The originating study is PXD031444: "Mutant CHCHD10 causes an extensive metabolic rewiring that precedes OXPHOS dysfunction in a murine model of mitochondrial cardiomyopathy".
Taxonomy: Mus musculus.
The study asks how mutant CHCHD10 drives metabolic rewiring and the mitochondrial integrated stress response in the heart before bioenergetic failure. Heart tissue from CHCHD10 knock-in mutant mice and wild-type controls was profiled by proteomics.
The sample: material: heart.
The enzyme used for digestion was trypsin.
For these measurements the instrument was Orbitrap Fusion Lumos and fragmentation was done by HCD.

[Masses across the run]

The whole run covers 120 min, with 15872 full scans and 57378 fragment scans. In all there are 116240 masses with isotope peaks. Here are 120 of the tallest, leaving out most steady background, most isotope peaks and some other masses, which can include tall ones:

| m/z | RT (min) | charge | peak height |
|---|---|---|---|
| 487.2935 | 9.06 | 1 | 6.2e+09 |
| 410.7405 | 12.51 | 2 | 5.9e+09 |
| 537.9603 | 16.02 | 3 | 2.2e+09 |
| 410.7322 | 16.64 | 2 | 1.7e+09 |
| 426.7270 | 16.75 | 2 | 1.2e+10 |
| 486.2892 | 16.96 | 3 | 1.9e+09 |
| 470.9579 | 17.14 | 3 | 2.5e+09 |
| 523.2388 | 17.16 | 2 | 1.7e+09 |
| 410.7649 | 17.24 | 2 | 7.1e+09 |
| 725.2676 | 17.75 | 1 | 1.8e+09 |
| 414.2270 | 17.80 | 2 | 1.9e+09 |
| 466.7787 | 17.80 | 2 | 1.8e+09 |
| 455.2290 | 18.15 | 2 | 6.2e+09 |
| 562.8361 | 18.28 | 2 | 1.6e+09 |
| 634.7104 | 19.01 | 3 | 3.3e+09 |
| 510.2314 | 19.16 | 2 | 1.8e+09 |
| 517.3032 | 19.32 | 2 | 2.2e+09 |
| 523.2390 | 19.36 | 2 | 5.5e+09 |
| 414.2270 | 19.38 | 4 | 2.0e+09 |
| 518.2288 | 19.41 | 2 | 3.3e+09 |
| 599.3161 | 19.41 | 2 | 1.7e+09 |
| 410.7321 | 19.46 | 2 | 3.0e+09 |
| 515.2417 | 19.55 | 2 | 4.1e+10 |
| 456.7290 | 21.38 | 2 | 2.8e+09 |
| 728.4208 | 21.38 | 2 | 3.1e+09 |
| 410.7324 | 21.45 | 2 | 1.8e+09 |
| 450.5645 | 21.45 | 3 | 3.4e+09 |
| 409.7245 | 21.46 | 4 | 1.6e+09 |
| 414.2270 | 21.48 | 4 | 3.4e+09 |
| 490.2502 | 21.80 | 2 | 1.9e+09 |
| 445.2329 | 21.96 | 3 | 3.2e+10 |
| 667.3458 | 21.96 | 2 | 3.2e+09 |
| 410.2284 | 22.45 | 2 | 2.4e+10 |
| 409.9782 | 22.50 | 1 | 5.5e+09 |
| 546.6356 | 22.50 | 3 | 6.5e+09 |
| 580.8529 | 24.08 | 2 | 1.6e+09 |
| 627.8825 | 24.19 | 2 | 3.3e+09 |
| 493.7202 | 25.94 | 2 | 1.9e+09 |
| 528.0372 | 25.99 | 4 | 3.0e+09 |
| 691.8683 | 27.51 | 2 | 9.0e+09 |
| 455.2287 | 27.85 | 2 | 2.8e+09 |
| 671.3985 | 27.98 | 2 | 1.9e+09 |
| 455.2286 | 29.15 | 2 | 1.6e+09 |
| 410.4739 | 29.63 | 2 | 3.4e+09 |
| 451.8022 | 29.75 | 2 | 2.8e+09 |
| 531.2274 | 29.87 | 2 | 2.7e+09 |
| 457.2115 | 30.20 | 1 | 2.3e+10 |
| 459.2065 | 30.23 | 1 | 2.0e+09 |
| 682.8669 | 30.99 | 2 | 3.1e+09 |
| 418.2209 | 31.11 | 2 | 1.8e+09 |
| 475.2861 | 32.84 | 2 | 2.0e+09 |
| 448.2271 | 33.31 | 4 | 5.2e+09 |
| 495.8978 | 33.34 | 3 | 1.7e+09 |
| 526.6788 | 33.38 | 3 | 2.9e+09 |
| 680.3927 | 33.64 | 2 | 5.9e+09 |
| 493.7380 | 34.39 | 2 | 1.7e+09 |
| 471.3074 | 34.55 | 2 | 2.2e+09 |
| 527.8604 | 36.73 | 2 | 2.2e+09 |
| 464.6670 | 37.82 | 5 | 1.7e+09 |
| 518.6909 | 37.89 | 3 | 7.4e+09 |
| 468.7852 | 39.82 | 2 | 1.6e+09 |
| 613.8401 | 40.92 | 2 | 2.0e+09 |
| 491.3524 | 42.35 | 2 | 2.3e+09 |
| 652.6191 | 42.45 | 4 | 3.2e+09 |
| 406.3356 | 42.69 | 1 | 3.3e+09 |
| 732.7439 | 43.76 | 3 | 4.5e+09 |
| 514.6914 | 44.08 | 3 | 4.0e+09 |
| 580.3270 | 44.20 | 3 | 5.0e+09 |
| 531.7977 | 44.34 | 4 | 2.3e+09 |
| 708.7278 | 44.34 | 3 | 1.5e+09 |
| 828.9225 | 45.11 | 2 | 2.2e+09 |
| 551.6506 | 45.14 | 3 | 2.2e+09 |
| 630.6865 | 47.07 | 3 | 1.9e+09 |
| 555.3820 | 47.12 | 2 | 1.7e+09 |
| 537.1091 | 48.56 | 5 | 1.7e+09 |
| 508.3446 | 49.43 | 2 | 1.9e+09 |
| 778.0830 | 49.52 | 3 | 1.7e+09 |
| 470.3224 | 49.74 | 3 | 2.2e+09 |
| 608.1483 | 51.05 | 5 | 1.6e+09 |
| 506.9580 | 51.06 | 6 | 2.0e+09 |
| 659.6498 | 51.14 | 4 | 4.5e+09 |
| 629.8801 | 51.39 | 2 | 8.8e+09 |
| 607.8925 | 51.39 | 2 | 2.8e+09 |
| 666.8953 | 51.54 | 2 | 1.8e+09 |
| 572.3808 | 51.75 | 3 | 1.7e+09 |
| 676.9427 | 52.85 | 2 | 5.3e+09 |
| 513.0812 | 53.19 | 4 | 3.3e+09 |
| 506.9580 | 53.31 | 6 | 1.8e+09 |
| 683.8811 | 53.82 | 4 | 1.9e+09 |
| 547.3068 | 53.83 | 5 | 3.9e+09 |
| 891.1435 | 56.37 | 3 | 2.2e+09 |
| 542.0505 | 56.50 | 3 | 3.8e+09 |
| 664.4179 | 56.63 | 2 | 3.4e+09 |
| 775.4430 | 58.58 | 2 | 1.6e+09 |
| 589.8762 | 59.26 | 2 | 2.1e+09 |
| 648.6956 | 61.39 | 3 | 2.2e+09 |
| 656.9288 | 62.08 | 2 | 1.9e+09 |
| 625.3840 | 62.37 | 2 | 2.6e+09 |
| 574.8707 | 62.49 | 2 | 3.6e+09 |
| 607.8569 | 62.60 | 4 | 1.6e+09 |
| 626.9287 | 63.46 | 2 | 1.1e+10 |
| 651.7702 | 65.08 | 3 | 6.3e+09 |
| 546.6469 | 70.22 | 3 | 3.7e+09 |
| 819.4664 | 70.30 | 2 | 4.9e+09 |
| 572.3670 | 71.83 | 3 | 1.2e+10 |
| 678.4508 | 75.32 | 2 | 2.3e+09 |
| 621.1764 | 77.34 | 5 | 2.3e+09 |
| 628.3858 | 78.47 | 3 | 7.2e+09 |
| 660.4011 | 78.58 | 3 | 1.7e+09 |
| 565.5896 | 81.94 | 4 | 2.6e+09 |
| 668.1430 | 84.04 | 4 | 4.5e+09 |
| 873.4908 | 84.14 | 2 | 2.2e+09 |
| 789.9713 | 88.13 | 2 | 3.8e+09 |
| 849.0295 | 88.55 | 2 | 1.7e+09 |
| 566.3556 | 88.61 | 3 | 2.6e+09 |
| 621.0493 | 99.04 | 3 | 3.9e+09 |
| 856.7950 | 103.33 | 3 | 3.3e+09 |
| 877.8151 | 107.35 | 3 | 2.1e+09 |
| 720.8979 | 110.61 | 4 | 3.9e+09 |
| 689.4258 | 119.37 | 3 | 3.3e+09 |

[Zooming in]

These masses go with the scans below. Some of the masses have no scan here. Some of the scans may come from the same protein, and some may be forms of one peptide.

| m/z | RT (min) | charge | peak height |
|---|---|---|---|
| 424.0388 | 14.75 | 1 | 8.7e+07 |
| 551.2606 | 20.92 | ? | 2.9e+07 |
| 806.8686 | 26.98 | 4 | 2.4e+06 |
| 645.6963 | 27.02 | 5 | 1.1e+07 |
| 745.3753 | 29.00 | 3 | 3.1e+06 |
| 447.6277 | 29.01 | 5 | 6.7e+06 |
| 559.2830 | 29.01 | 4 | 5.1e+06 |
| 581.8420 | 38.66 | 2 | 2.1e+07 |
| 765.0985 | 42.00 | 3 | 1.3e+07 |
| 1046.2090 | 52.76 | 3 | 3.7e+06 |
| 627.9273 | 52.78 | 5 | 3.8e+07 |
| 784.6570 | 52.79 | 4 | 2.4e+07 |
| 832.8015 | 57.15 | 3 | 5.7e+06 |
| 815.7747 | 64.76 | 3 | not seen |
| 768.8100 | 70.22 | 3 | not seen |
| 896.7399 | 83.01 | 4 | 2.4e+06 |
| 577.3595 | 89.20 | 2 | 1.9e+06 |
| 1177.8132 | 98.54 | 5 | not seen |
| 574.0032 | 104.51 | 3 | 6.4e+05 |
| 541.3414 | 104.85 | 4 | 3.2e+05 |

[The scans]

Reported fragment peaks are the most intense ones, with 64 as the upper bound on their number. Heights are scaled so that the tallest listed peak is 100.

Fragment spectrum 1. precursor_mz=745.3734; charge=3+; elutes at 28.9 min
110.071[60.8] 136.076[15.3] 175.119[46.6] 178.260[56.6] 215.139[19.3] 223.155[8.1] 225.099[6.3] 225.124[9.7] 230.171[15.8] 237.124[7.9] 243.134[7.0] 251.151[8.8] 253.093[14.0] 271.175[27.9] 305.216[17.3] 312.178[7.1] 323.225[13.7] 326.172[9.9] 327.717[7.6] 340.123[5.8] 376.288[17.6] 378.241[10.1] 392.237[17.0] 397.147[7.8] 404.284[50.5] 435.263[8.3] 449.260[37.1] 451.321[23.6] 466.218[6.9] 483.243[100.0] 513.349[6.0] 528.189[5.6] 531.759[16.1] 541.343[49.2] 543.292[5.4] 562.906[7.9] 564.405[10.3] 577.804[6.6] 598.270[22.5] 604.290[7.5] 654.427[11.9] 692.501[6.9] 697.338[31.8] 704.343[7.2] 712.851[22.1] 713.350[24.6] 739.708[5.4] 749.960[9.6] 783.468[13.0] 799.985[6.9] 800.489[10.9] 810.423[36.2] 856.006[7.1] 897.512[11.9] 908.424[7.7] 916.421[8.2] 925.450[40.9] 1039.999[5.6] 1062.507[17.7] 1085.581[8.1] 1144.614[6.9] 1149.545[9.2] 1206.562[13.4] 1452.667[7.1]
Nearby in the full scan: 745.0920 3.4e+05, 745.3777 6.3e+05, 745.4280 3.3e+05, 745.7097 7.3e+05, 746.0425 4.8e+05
Possible peptides:
#1 [TMTpro]-VHLENMGSHDIVDGNHR - very strong
From: Spectrin beta chain, non-erythrocytic 1 (Sptbn1, Q62261) (or a close relative)
Peak labels:
ion	m/z
imm H	110.07
y1+	175.12
int LE-CO	215.14
int HL-CO	223.16
int SH	225.10
int LE-H2O	225.12
int LE	243.13
int HL	251.15
int HD	253.09
b2++	271.18
cleaved tag	305.22
y2+	312.18
b3++	327.72
int SHD	340.12
a1+	376.29
b4++	392.24
int GSHD	397.15
b1+	404.28
b5++	449.26
y4-NH3+	466.22
y4+	483.24
a2+	513.35
y9++	531.76
b2+	541.34
b7++	543.29
b8-H2O++	577.80
y5+	598.27
b3+	654.43
y6+	697.34
b10-NH3++	704.34
b10++	712.85
b10++ isotope	713.35
b4+	783.47
y7+	810.42
b5+	897.51
y8-NH3+	908.42
y8+	925.45
y9+	1062.51
b7+	1085.58
y10+	1149.55
y11+	1206.56

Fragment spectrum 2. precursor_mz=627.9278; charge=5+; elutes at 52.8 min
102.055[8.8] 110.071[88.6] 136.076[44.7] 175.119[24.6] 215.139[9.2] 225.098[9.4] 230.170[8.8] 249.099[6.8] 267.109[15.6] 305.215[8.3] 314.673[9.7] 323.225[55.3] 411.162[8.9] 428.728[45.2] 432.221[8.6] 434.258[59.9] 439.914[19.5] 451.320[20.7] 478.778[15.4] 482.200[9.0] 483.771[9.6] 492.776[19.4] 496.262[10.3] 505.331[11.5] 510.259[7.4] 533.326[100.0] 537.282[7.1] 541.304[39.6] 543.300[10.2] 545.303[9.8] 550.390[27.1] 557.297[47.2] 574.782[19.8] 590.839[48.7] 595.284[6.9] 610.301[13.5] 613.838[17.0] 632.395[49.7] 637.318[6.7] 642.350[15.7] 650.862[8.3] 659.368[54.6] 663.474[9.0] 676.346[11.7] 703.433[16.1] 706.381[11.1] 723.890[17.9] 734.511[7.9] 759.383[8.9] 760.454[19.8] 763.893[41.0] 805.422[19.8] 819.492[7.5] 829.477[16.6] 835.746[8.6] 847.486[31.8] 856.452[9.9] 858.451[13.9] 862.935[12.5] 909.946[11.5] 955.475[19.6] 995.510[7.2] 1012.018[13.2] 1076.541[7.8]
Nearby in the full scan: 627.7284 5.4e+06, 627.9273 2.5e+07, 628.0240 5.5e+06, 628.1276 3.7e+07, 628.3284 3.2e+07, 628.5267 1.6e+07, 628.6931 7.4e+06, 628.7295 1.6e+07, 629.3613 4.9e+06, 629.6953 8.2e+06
Possible peptides:
#1 [TMTpro]-EVVAGSHELGQDYEHVTMLQERFR as its M+1 isotope - strong
From: Spectrin beta chain, non-erythrocytic 1 (Sptbn1, Q62261)
Peak labels:
ion	m/z
imm E	102.06
imm H	110.07
imm Y	136.08
y1+	175.12
int SH	225.10
int HE-H2O	249.10
int HE	267.11
cleaved tag	305.22
int GSHE	411.16
b1+	434.26
b7-H2O++	483.77
b7++	492.78
a2+	505.33
b2+	533.33
b8++	557.30
b9++	613.84
b3+	632.40
b10++	642.35
b4+	703.43
b11++	706.38
b5+	760.45
b12++	763.89
a6+	819.49
b6-H2O+	829.48
b6+	847.49
b14++	909.95

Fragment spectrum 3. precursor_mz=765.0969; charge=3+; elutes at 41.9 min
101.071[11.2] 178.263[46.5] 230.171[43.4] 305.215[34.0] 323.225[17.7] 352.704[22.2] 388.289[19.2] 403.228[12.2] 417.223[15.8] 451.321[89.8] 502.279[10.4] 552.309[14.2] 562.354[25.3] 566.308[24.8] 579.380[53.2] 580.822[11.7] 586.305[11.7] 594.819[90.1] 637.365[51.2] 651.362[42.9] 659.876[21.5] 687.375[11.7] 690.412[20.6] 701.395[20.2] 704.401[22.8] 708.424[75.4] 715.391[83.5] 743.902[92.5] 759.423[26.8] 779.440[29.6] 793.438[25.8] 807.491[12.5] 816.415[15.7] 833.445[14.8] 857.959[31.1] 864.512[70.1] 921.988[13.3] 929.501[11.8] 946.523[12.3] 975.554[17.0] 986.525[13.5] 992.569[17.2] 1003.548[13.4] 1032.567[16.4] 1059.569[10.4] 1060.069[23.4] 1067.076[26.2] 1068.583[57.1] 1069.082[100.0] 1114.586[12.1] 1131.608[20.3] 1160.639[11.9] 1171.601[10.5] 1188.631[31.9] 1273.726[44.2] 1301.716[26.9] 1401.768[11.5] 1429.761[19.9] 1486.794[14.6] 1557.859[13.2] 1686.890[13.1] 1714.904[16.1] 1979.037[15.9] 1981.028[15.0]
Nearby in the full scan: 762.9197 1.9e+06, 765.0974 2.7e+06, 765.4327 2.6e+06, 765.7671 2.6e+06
Possible peptides:
#1 [TMTpro]-QRDELGQGLQGVEQK[TMTpro] - strong
From: Cytoskeleton-associated protein 4 (Ckap4, Q8BMK4)
Peak labels:
ion	m/z
imm Q	101.07
cleaved tag	305.22
b3++	352.70
b4++	417.22
y1+	451.32
b6++	502.28
y2-NH3+	562.35
b7++	566.31
y2+	579.38
b8-NH3++	586.31
b8++	594.82
y9-NH3++	637.37
b9++	651.36
b3-NH3+	687.38
y3-H2O+	690.41
b3+	704.40
y3+	708.42
b10++	715.39
b11++	743.90
prec-NH3+++	759.42
b12++	793.44
y4+	807.49
b4-NH3+	816.42
b4+	833.45
b13++	857.96
y5+	864.51
b14++	921.99
b5-NH3+	929.50
b5+	946.52
a6+	975.55
b6-NH3+	986.53
y6+	992.57
b6+	1003.55
b7-NH3+	1114.59
b7+	1131.61
a8+	1160.64
b8-NH3+	1171.60
b8+	1188.63
a9+	1273.73
b9+	1301.72
b11+	1486.79
y13-H2O+	1686.89
b13+	1714.90

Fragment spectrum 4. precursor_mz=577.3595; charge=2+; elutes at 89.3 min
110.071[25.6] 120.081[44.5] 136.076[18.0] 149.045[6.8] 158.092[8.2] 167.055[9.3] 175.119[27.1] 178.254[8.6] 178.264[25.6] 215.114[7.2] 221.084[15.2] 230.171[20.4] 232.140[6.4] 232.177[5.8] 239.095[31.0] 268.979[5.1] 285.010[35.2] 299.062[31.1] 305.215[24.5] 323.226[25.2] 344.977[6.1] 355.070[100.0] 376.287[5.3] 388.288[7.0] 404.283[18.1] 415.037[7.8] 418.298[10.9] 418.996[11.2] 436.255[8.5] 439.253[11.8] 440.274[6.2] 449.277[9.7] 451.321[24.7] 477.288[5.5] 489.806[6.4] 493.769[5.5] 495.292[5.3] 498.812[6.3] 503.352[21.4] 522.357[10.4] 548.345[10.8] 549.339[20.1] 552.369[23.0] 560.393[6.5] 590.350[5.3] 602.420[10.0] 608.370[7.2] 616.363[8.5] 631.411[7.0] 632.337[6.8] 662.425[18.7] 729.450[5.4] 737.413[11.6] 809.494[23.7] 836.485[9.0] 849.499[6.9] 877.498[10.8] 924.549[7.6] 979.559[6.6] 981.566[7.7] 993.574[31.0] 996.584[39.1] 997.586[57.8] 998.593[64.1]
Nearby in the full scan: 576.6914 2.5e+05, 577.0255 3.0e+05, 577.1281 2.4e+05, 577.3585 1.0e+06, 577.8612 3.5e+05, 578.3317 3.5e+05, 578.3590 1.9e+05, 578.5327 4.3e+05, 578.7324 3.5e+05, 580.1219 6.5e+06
Possible peptides:
#1 [TMTpro]-MLLFLGR - very strong
From: Protein Z-dependent protease inhibitor (Serpina10, Q8R121)
Peak labels:
ion	m/z
imm F	120.08
y1-NH3+	158.09
y1+	175.12
y2-NH3+	215.11
y2+	232.14
cleaved tag	305.22
b1+	436.26
b2+	549.34
b3+	662.43
b4+	809.49

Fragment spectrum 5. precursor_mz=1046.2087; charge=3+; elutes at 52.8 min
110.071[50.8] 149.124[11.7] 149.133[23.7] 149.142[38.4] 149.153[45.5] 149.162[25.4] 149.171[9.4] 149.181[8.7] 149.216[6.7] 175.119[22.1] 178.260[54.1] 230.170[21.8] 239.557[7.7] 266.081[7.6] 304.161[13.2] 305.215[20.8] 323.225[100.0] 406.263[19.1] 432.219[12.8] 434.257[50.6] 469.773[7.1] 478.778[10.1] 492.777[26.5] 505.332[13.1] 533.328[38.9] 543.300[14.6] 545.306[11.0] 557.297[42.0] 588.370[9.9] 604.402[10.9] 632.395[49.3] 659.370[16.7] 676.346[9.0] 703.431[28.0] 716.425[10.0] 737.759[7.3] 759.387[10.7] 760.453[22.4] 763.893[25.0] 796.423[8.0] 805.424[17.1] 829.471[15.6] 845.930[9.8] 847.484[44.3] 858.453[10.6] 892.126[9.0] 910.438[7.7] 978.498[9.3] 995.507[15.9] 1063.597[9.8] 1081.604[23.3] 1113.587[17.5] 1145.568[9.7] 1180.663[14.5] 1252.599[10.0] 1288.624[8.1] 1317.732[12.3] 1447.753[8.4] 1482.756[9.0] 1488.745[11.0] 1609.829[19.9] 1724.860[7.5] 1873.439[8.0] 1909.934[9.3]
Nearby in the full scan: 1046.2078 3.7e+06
Possible peptides:
#1 [TMTpro]-EVVAGSHELGQDYEHVTMLQERFR as its M+2 isotope - strong
From: Spectrin beta chain, non-erythrocytic 1 (Sptbn1, Q62261)
Peak labels:
ion	m/z
imm H	110.07
y1+	175.12
cleaved tag	305.22
a1+	406.26
b1+	434.26
b7++	492.78
a2+	505.33
b2+	533.33
b8++	557.30
a3+	604.40
b3+	632.40
b4+	703.43
b5+	760.45
b12++	763.89
b6-H2O+	829.47
b6+	847.48
b8+	1113.59

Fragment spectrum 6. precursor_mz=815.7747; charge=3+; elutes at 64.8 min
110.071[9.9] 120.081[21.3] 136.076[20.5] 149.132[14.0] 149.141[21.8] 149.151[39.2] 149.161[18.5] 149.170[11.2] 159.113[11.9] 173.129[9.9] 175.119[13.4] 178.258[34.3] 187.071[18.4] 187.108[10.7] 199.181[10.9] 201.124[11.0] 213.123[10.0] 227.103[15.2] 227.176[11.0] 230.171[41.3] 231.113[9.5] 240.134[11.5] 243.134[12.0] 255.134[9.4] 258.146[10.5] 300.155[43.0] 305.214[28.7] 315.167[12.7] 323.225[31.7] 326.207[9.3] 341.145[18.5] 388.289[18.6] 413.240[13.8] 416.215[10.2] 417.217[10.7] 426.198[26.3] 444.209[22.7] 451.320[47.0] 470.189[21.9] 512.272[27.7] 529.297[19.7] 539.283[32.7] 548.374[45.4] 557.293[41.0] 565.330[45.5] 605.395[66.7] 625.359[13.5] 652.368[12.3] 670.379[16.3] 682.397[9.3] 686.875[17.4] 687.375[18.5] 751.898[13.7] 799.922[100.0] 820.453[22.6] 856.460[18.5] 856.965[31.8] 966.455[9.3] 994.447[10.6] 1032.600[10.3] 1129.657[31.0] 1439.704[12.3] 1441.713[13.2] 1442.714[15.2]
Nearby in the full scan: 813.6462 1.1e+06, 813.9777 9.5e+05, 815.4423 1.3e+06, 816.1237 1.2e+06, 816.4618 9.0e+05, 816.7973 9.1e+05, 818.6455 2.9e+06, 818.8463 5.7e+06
Possible peptides: unassigned

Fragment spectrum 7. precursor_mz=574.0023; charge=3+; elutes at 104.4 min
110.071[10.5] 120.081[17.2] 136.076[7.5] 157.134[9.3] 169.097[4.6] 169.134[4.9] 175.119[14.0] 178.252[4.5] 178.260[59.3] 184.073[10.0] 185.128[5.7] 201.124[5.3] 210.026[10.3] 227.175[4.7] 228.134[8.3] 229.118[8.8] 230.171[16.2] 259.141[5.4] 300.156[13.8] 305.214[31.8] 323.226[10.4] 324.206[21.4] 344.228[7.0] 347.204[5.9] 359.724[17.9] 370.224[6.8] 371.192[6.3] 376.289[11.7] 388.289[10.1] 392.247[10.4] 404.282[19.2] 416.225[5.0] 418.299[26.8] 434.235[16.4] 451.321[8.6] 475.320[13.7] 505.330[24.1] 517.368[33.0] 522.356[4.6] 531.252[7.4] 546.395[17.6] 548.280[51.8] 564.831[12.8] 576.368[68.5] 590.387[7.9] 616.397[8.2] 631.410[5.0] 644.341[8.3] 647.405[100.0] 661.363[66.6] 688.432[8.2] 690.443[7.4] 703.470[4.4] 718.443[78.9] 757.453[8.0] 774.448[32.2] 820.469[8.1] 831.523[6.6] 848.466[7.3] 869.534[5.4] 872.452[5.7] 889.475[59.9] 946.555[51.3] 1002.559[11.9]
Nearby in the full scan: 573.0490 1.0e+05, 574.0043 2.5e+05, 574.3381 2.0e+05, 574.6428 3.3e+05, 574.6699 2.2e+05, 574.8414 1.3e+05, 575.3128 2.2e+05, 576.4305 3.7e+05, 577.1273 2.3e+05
Possible peptides:
#1 [TMTpro]-SLAAALDILNSATR - very strong
From: F-box only protein 30 (Fbxo30, Q8BJL1)
Peak labels:
ion	m/z
int LA-CO	157.13
y1+	175.12
int LA	185.13
int LD-CO	201.12
int IL	227.18
int LN	228.13
int LD	229.12
y2-NH3+	259.14
int ALD	300.16
cleaved tag	305.21
y3+	347.20
int AALD	371.19
b1+	392.25
y4-H2O+	416.23
y4+	434.24
b2+	505.33
y5-NH3+	531.25
y5+	548.28
b3+	576.37
y6-NH3+	644.34
b4+	647.41
y6+	661.36
a5+	690.44
b5+	718.44
y7+	774.45
b6+	831.52
y8-NH3+	872.45
y8+	889.48
b7+	946.56
y9+	1002.56

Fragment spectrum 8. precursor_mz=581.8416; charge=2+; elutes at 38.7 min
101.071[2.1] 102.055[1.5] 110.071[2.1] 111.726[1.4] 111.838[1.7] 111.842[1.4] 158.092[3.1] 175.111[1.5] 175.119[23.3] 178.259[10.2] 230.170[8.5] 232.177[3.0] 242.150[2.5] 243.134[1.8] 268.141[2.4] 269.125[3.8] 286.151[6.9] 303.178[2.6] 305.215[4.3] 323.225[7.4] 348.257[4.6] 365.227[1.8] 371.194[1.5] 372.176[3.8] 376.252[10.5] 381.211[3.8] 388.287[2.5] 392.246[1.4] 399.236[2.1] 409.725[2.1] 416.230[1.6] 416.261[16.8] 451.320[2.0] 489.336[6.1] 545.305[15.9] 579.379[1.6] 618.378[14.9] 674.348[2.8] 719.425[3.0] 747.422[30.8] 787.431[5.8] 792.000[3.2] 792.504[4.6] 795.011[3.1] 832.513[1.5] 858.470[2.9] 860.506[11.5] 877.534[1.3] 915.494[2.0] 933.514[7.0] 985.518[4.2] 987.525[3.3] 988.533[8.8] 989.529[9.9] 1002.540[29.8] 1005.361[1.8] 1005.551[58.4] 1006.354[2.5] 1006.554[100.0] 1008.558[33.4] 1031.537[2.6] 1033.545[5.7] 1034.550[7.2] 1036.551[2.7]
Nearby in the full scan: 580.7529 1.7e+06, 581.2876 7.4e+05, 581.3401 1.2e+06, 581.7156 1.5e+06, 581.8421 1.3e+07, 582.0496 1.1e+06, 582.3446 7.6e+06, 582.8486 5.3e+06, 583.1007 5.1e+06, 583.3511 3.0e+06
Possible peptides:
#1 [TMTpro]-ALEELQR - very strong
From: Cytoskeleton-associated protein 4 (Ckap4, Q8BMK4) (or a close relative)
Peak labels:
ion	m/z
imm Q	101.07
imm E	102.06
y1-NH3+	158.09
y1+	175.12
y2-NH3+	286.15
y2+	303.18
cleaved tag	305.22
a1+	348.26
int ELQ	371.19
int LEE	372.18
b1+	376.25
y3-NH3+	399.24
y3+	416.26
b2+	489.34
y4+	545.31
b3+	618.38
y5+	674.35
a4+	719.43
b4+	747.42
y6+	787.43
a5+	832.51
b5+	860.51

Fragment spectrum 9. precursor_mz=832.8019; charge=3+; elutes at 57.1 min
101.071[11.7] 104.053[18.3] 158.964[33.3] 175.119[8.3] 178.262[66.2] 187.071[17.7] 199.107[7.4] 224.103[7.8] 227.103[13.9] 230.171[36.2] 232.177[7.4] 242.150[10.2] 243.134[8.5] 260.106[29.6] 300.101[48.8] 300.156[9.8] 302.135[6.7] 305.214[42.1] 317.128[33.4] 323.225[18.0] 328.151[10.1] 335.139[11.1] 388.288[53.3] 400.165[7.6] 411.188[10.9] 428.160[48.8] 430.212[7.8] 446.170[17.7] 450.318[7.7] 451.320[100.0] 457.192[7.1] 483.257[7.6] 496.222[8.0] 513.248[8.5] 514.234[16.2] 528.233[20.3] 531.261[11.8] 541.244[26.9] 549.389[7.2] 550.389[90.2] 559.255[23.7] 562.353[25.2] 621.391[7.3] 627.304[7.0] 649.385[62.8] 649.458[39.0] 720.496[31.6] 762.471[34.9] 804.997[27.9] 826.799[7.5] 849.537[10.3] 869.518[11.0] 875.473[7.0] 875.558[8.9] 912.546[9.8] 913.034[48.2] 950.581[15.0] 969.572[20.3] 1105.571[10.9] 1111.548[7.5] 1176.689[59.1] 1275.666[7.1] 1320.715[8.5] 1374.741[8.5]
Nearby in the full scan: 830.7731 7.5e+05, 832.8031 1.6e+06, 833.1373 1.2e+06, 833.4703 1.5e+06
Possible peptides:
#1 EGMQLISEK[TMTpro]PETEAVVK[TMTpro] - very strong
From: Spectrin beta chain, non-erythrocytic 1 (Sptbn1, Q62261)
Peak labels:
ion	m/z
imm Q	101.07
imm M	104.05
b2+	187.07
int PE-CO	199.11
int PE	227.10
int QL	242.15
int MQ	260.11
b3-H2O+	300.10
int EAV	300.16
int TEA	302.14
cleaved tag	305.21
int GMQ	317.13
int PET	328.15
b4-H2O+	428.16
int GMQL	430.21
b4+	446.17
y1+	451.32
int PETE	457.19
int PETEA	528.23
a5+	531.26
b5-H2O+	541.24
y2+	550.39
b5+	559.26
int EK[TMTpro]	562.35
int SEK[TMTpro]	649.39
y3+	649.46
y4+	720.50
int ISEK[TMTpro]	762.47
y9++	805.00
prec-H2O+++	826.80
y5+	849.54
y10++	869.52
y11++	913.03
y6+	950.58
y12++	969.57
y8+	1176.69
b9+	1320.72

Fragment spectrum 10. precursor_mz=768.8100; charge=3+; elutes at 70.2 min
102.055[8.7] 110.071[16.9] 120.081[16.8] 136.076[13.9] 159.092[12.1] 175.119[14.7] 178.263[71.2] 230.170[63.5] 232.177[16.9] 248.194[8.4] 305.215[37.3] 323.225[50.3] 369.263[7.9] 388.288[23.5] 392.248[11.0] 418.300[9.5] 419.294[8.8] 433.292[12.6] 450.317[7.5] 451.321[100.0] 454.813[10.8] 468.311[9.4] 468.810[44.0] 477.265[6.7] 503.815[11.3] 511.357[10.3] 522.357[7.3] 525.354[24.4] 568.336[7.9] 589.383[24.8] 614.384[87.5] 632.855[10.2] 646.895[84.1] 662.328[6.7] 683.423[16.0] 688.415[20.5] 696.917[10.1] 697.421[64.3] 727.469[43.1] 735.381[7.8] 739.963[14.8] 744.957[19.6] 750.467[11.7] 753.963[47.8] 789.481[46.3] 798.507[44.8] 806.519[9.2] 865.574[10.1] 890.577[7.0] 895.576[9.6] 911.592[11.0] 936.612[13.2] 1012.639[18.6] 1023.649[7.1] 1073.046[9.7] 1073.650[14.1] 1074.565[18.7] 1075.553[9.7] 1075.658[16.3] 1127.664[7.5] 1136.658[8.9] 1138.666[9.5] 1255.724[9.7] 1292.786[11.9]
Possible peptides:
#1 [TMTpro]-K[TMTpro]QALQDTLALYK[TMTpro] - very strong
From: Spectrin beta chain, non-erythrocytic 1 (Sptbn1, Q62261)
Peak labels:
ion	m/z
imm Y	136.08
cleaved tag	305.22
b1++	369.26
b2++	433.29
y1+	451.32
b3++	468.81
b4++	525.35
b5++	589.38
y2+	614.38
b6++	646.90
b7-H2O++	688.42
b7++	697.42
y3+	727.47
b8-H2O++	744.96
b8++	753.96
b9++	789.48
y4+	798.51
b2+	865.57
y5+	911.59
b3+	936.61
y6+	1012.64
y7+	1127.66
y8+	1255.72
b6+	1292.79

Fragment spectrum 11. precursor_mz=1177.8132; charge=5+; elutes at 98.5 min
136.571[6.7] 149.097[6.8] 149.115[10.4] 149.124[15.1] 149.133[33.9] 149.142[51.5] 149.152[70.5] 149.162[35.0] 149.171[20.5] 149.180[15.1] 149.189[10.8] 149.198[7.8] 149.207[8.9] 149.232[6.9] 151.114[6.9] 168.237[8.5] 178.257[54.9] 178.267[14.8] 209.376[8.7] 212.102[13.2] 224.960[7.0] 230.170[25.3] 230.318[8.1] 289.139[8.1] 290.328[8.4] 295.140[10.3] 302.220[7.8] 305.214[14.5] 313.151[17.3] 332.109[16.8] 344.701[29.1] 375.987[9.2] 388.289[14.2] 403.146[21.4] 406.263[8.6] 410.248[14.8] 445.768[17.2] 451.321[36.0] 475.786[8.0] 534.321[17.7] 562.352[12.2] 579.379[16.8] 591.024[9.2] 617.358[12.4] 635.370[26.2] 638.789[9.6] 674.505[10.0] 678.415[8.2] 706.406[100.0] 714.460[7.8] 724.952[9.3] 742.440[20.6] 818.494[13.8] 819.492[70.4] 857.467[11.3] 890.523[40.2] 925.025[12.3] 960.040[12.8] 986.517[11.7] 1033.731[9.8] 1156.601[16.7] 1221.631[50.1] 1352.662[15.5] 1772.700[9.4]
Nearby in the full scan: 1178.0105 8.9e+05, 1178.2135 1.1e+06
Possible peptides:
#1 [TMTpro]-TQTAIASEDMPNTLTEAEK[TMTpro]LLTQHENIK[TMTpro]NEIDNYEEDYQK[TMTpro] as its M+1 isotope - weak
#2 [TMTpro]-TQTAIASEDMPNTLTEAEK[TMTpro]LLTQHENIK[TMTpro]NEIDN[Deamidated]YEEDYQK[TMTpro] - very weak
#3 [TMTpro]-TQTAIASEDMPN[Deamidated]TLTEAEK[TMTpro]LLTQHENIK[TMTpro]NEIDNYEEDYQK[TMTpro] - very weak
#4 [TMTpro]-TQTAIASEDMPNTLTEAEK[TMTpro]LLTQHEN[Deamidated]IK[TMTpro]NEIDNYEEDYQK[TMTpro] - very weak
A deamidated peptide is hard to tell from a heavier isotope of the unmodified one.
From: Spectrin beta chain, non-erythrocytic 1 (Sptbn1, Q62261), if the peptide is right
Peak labels under the best match:
ion	m/z
int PNT-H2O	295.14
cleaved tag	305.21
int PNT	313.15
int SED	332.11
int ASED	403.15
b1+	406.26
y1+	451.32
b2+	534.32
y2-NH3+	562.35
y2+	579.38
b3-H2O+	617.36
b3+	635.37
a4+	678.42
b4+	706.41
y3+	742.44
b5+	819.49
y4+	857.47
b6+	890.52
y5+	986.52
b9+	1221.63
b10+	1352.66

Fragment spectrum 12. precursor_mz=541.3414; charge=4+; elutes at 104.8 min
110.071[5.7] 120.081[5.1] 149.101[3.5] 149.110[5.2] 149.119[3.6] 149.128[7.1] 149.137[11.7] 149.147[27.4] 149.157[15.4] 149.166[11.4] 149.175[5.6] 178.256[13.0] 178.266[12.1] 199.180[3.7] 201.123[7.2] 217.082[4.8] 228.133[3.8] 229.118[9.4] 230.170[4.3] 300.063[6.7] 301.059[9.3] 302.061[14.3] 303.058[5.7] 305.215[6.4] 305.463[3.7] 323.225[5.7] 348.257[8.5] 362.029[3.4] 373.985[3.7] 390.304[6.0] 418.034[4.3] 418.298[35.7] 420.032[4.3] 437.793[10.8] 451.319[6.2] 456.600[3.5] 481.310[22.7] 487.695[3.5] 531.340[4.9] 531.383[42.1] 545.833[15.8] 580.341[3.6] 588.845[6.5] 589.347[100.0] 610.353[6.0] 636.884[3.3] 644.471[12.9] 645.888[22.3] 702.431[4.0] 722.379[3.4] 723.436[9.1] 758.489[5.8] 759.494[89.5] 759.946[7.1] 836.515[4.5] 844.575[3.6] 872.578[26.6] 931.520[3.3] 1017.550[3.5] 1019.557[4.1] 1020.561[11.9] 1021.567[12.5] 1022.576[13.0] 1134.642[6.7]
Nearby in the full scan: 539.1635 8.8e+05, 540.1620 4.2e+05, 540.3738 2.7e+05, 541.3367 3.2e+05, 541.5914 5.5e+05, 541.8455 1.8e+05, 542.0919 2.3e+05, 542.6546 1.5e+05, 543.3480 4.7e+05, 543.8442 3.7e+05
Possible peptides:
#1 [TMTpro]-IILDLISESPIK[TMTpro]GR - very strong
From: Heterogeneous nuclear ribonucleoprotein K (Hnrnpk, P61979)
Peak labels:
ion	m/z
int IS	201.12
int SE	217.08
int LD	229.12
cleaved tag	305.22
a1+	390.30
b1+	418.30
y5++	437.79
y6++	481.31
b2+	531.38
y7++	545.83
y8-H2O++	580.34
y8++	589.35
y9-H2O++	636.88
b3+	644.47
y9++	645.89
y10++	702.43
b4+	759.49
y11++	759.95
b5+	872.58

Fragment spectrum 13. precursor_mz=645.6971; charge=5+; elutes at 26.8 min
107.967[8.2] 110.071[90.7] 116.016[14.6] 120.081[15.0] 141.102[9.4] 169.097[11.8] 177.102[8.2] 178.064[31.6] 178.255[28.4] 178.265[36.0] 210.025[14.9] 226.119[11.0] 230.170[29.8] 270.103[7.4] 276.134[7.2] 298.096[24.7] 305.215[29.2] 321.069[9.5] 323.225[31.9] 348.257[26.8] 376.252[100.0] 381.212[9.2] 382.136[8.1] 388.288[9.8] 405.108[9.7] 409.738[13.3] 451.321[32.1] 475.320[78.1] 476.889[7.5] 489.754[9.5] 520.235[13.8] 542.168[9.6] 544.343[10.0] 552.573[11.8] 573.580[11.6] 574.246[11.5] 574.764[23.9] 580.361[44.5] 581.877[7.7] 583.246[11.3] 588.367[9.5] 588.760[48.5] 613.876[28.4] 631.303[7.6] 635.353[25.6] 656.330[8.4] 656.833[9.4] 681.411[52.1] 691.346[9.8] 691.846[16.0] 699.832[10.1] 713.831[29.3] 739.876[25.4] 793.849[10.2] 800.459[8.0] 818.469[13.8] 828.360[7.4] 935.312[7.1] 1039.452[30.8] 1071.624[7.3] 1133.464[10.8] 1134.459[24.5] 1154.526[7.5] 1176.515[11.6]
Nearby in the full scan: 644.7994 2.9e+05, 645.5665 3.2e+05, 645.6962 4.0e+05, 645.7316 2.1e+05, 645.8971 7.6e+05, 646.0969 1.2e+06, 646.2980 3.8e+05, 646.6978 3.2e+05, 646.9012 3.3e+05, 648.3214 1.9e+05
Possible peptides:
#1 [TMTpro]-AVC[Carbamidomethyl]C[Carbamidomethyl]EDHIHC[Carbamidomethyl]C[Carbamidomethyl]PAGFQC[Carbamidomethyl]HTEK[TMTpro] - very strong
From: Progranulin (Grn, P28798)
Peak labels:
ion	m/z
imm H	110.07
imm F	120.08
int PA-CO	141.10
int PA	169.10
int PAG	226.12
int HC[Carbamidomethyl]-CO	270.10
int FQ	276.13
int HC[Carbamidomethyl]	298.10
cleaved tag	305.22
int C[Carbamidomethyl]C[Carbamidomethyl]	321.07
a1+	348.26
b1+	376.25
int EDH	382.14
int C[Carbamidomethyl]ED	405.11
y4++	409.74
y1+	451.32
b2+	475.32
y5++	489.75
int C[Carbamidomethyl]EDH	542.17
y2+	580.36
b7++	588.76
b3+	635.35
y3+	681.41
y9++	691.35
y9++ isotope	691.85
b9++	713.83
y10++	739.88
b10++	793.85
y4-H2O+	800.46
y4+	818.47
b6+	1039.45
b7+	1176.52

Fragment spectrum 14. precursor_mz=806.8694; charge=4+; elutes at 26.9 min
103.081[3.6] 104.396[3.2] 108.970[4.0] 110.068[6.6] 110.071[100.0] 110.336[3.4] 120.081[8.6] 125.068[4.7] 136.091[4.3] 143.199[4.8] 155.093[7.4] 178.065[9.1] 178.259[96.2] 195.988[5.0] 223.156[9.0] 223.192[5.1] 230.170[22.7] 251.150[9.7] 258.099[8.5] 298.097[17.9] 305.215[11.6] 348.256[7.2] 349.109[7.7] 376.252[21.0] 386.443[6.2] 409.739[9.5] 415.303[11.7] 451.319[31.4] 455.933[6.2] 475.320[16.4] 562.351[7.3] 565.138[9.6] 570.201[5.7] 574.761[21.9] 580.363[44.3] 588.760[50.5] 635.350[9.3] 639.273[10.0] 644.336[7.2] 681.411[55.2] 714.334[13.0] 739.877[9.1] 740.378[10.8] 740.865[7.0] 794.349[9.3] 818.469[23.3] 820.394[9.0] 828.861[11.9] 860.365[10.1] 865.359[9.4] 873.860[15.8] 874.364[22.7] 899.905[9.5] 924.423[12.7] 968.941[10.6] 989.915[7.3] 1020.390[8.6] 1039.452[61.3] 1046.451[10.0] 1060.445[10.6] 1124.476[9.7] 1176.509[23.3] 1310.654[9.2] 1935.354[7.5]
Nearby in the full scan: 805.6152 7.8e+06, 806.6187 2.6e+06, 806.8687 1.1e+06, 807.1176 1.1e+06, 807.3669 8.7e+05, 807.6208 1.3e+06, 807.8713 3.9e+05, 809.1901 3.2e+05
The same neutral mass as scan 13, at another charge and at about the same time. The peaks in common include that scan's b7+, b7++, y1+, y2+, y3+, y4+, y4++ and y10++.
Possible peptides:
#1 [TMTpro]-AVC[Carbamidomethyl]C[Carbamidomethyl]EDHIHC[Carbamidomethyl]C[Carbamidomethyl]PAGFQC[Carbamidomethyl]HTEK[TMTpro] - very strong
From: Progranulin (Grn, P28798)
Peak labels:
ion	m/z
imm H	110.07
imm F	120.08
int HI-CO	223.16
int HI	251.15
int HC[Carbamidomethyl]	298.10
cleaved tag	305.22
a1+	348.26
b1+	376.25
y4++	409.74
y1+	451.32
b2+	475.32
y2-H2O+	562.35
int C[Carbamidomethyl]C[Carbamidomethyl]ED	565.14
y2+	580.36
b7++	588.76
b3+	635.35
y3+	681.41
y10++	739.88
y10++ isotope	740.38
y4+	818.47
b11++	873.86
b11++ isotope	874.36
y12++	899.91
b5+	924.42
b6+	1039.45
b7+	1176.51
y8+	1310.65

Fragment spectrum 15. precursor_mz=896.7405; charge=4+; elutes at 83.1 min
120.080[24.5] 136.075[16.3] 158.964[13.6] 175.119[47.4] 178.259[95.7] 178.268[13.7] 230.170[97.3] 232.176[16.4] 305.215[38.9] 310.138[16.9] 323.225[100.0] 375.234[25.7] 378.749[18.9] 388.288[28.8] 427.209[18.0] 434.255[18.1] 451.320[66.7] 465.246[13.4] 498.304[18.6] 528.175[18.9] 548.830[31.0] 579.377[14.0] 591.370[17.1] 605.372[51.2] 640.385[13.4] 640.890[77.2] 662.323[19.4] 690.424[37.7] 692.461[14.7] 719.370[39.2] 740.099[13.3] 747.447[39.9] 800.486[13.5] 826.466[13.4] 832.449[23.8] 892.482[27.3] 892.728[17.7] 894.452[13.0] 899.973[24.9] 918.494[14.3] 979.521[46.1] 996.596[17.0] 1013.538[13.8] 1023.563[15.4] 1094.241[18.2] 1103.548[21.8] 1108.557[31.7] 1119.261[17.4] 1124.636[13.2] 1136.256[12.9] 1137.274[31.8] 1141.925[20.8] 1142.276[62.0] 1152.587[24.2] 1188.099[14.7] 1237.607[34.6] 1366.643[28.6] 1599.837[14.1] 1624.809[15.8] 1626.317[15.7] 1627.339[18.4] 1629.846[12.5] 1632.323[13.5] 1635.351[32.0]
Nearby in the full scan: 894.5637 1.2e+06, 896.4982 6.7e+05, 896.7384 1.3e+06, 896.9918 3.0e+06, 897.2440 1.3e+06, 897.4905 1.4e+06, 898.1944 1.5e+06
Possible peptides:
#1 [TMTpro]-EK[TMTpro]ETLAVNYEK[TMTpro]EEEFLTNELSR - very strong
From: Coiled-coil domain-containing protein 6 (Ccdc6, D3YZP9)
Peak labels:
ion	m/z
imm F	120.08
imm Y	136.08
y1+	175.12
cleaved tag	305.22
y3+	375.23
b1+	434.26
b3++	498.30
b4++	548.83
b5++	605.37
b6++	640.89
b7++	690.42
y6+	719.37
b11+++	740.10
b8++	747.45
y7+	832.45
prec-NH3++++	892.48
prec-NH3++++ isotope	892.73
y12++	899.97
y8+	979.52
y9+	1108.56
b21+++	1137.27
y16++	1152.59
y17++	1188.10
y10+	1237.61
y11+	1366.64

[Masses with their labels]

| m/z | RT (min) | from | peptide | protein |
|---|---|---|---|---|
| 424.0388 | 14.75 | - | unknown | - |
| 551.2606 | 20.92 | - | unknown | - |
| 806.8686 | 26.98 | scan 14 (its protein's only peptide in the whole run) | [TMTpro]-AVC[Carbamidomethyl]C[Carbamidomethyl]EDHIHC[Carbamidomethyl]C[Carbamidomethyl]PAGFQC[Carbamidomethyl]HTEK[TMTpro] | Grn (rests on one peptide) |
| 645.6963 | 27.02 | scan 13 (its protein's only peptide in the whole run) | [TMTpro]-AVC[Carbamidomethyl]C[Carbamidomethyl]EDHIHC[Carbamidomethyl]C[Carbamidomethyl]PAGFQC[Carbamidomethyl]HTEK[TMTpro] | Grn (rests on one peptide) |
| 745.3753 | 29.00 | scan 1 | [TMTpro]-VHLENMGSHDIVDGNHR | Sptbn1 (or a close relative) |
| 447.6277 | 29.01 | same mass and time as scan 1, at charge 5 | [TMTpro]-VHLENMGSHDIVDGNHR | Sptbn1 (or a close relative) |
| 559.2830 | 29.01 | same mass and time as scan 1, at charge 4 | [TMTpro]-VHLENMGSHDIVDGNHR | Sptbn1 (or a close relative) |
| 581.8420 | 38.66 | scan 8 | [TMTpro]-ALEELQR | Ckap4 (or a close relative) |
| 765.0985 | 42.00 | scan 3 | [TMTpro]-QRDELGQGLQGVEQK[TMTpro] | Ckap4 |
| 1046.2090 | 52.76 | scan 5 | [TMTpro]-EVVAGSHELGQDYEHVTMLQERFR as its M+2 isotope | Sptbn1 |
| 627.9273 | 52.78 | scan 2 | [TMTpro]-EVVAGSHELGQDYEHVTMLQERFR as its M+1 isotope | Sptbn1 |
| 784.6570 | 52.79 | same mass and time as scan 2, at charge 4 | [TMTpro]-EVVAGSHELGQDYEHVTMLQERFR as its M+1 isotope | Sptbn1 |
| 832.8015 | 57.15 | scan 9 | EGMQLISEK[TMTpro]PETEAVVK[TMTpro] | Sptbn1 |
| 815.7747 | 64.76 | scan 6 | unknown | - |
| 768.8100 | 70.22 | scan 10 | [TMTpro]-K[TMTpro]QALQDTLALYK[TMTpro] | Sptbn1 |
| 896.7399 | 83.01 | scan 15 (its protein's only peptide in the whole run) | [TMTpro]-EK[TMTpro]ETLAVNYEK[TMTpro]EEEFLTNELSR | Ccdc6 (rests on one peptide) |
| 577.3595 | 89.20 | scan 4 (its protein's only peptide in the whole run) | [TMTpro]-MLLFLGR | Serpina10 (rests on one peptide) |
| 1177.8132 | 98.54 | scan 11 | [TMTpro]-TQTAIASEDMPNTLTEAEK[TMTpro]LLTQHENIK[TMTpro]NEIDNYEEDYQK[TMTpro] as its M+1 isotope (uncertain) | Sptbn1, if the peptide is right |
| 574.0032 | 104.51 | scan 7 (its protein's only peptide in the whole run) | [TMTpro]-SLAAALDILNSATR | Fbxo30 (rests on one peptide) |
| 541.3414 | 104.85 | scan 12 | [TMTpro]-IILDLISESPIK[TMTpro]GR | Hnrnpk |

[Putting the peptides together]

- Scans 1, 2, 5, 9 and 10: 4 peptides of Spectrin beta chain, non-erythrocytic 1 (Sptbn1, Q62261). These scans cover residues 128-144, 842-853, 1336-1352 and 1718-1741 of its 2363 residues. 1 of the peptides could also come from a close relative. Scan 11 may belong here too.
- Scans 3 and 8: 2 peptides of Cytoskeleton-associated protein 4 (Ckap4, Q8BMK4). These scans cover residues 126-140 and 378-384 of its 575 residues. 1 of the peptides could also come from a close relative.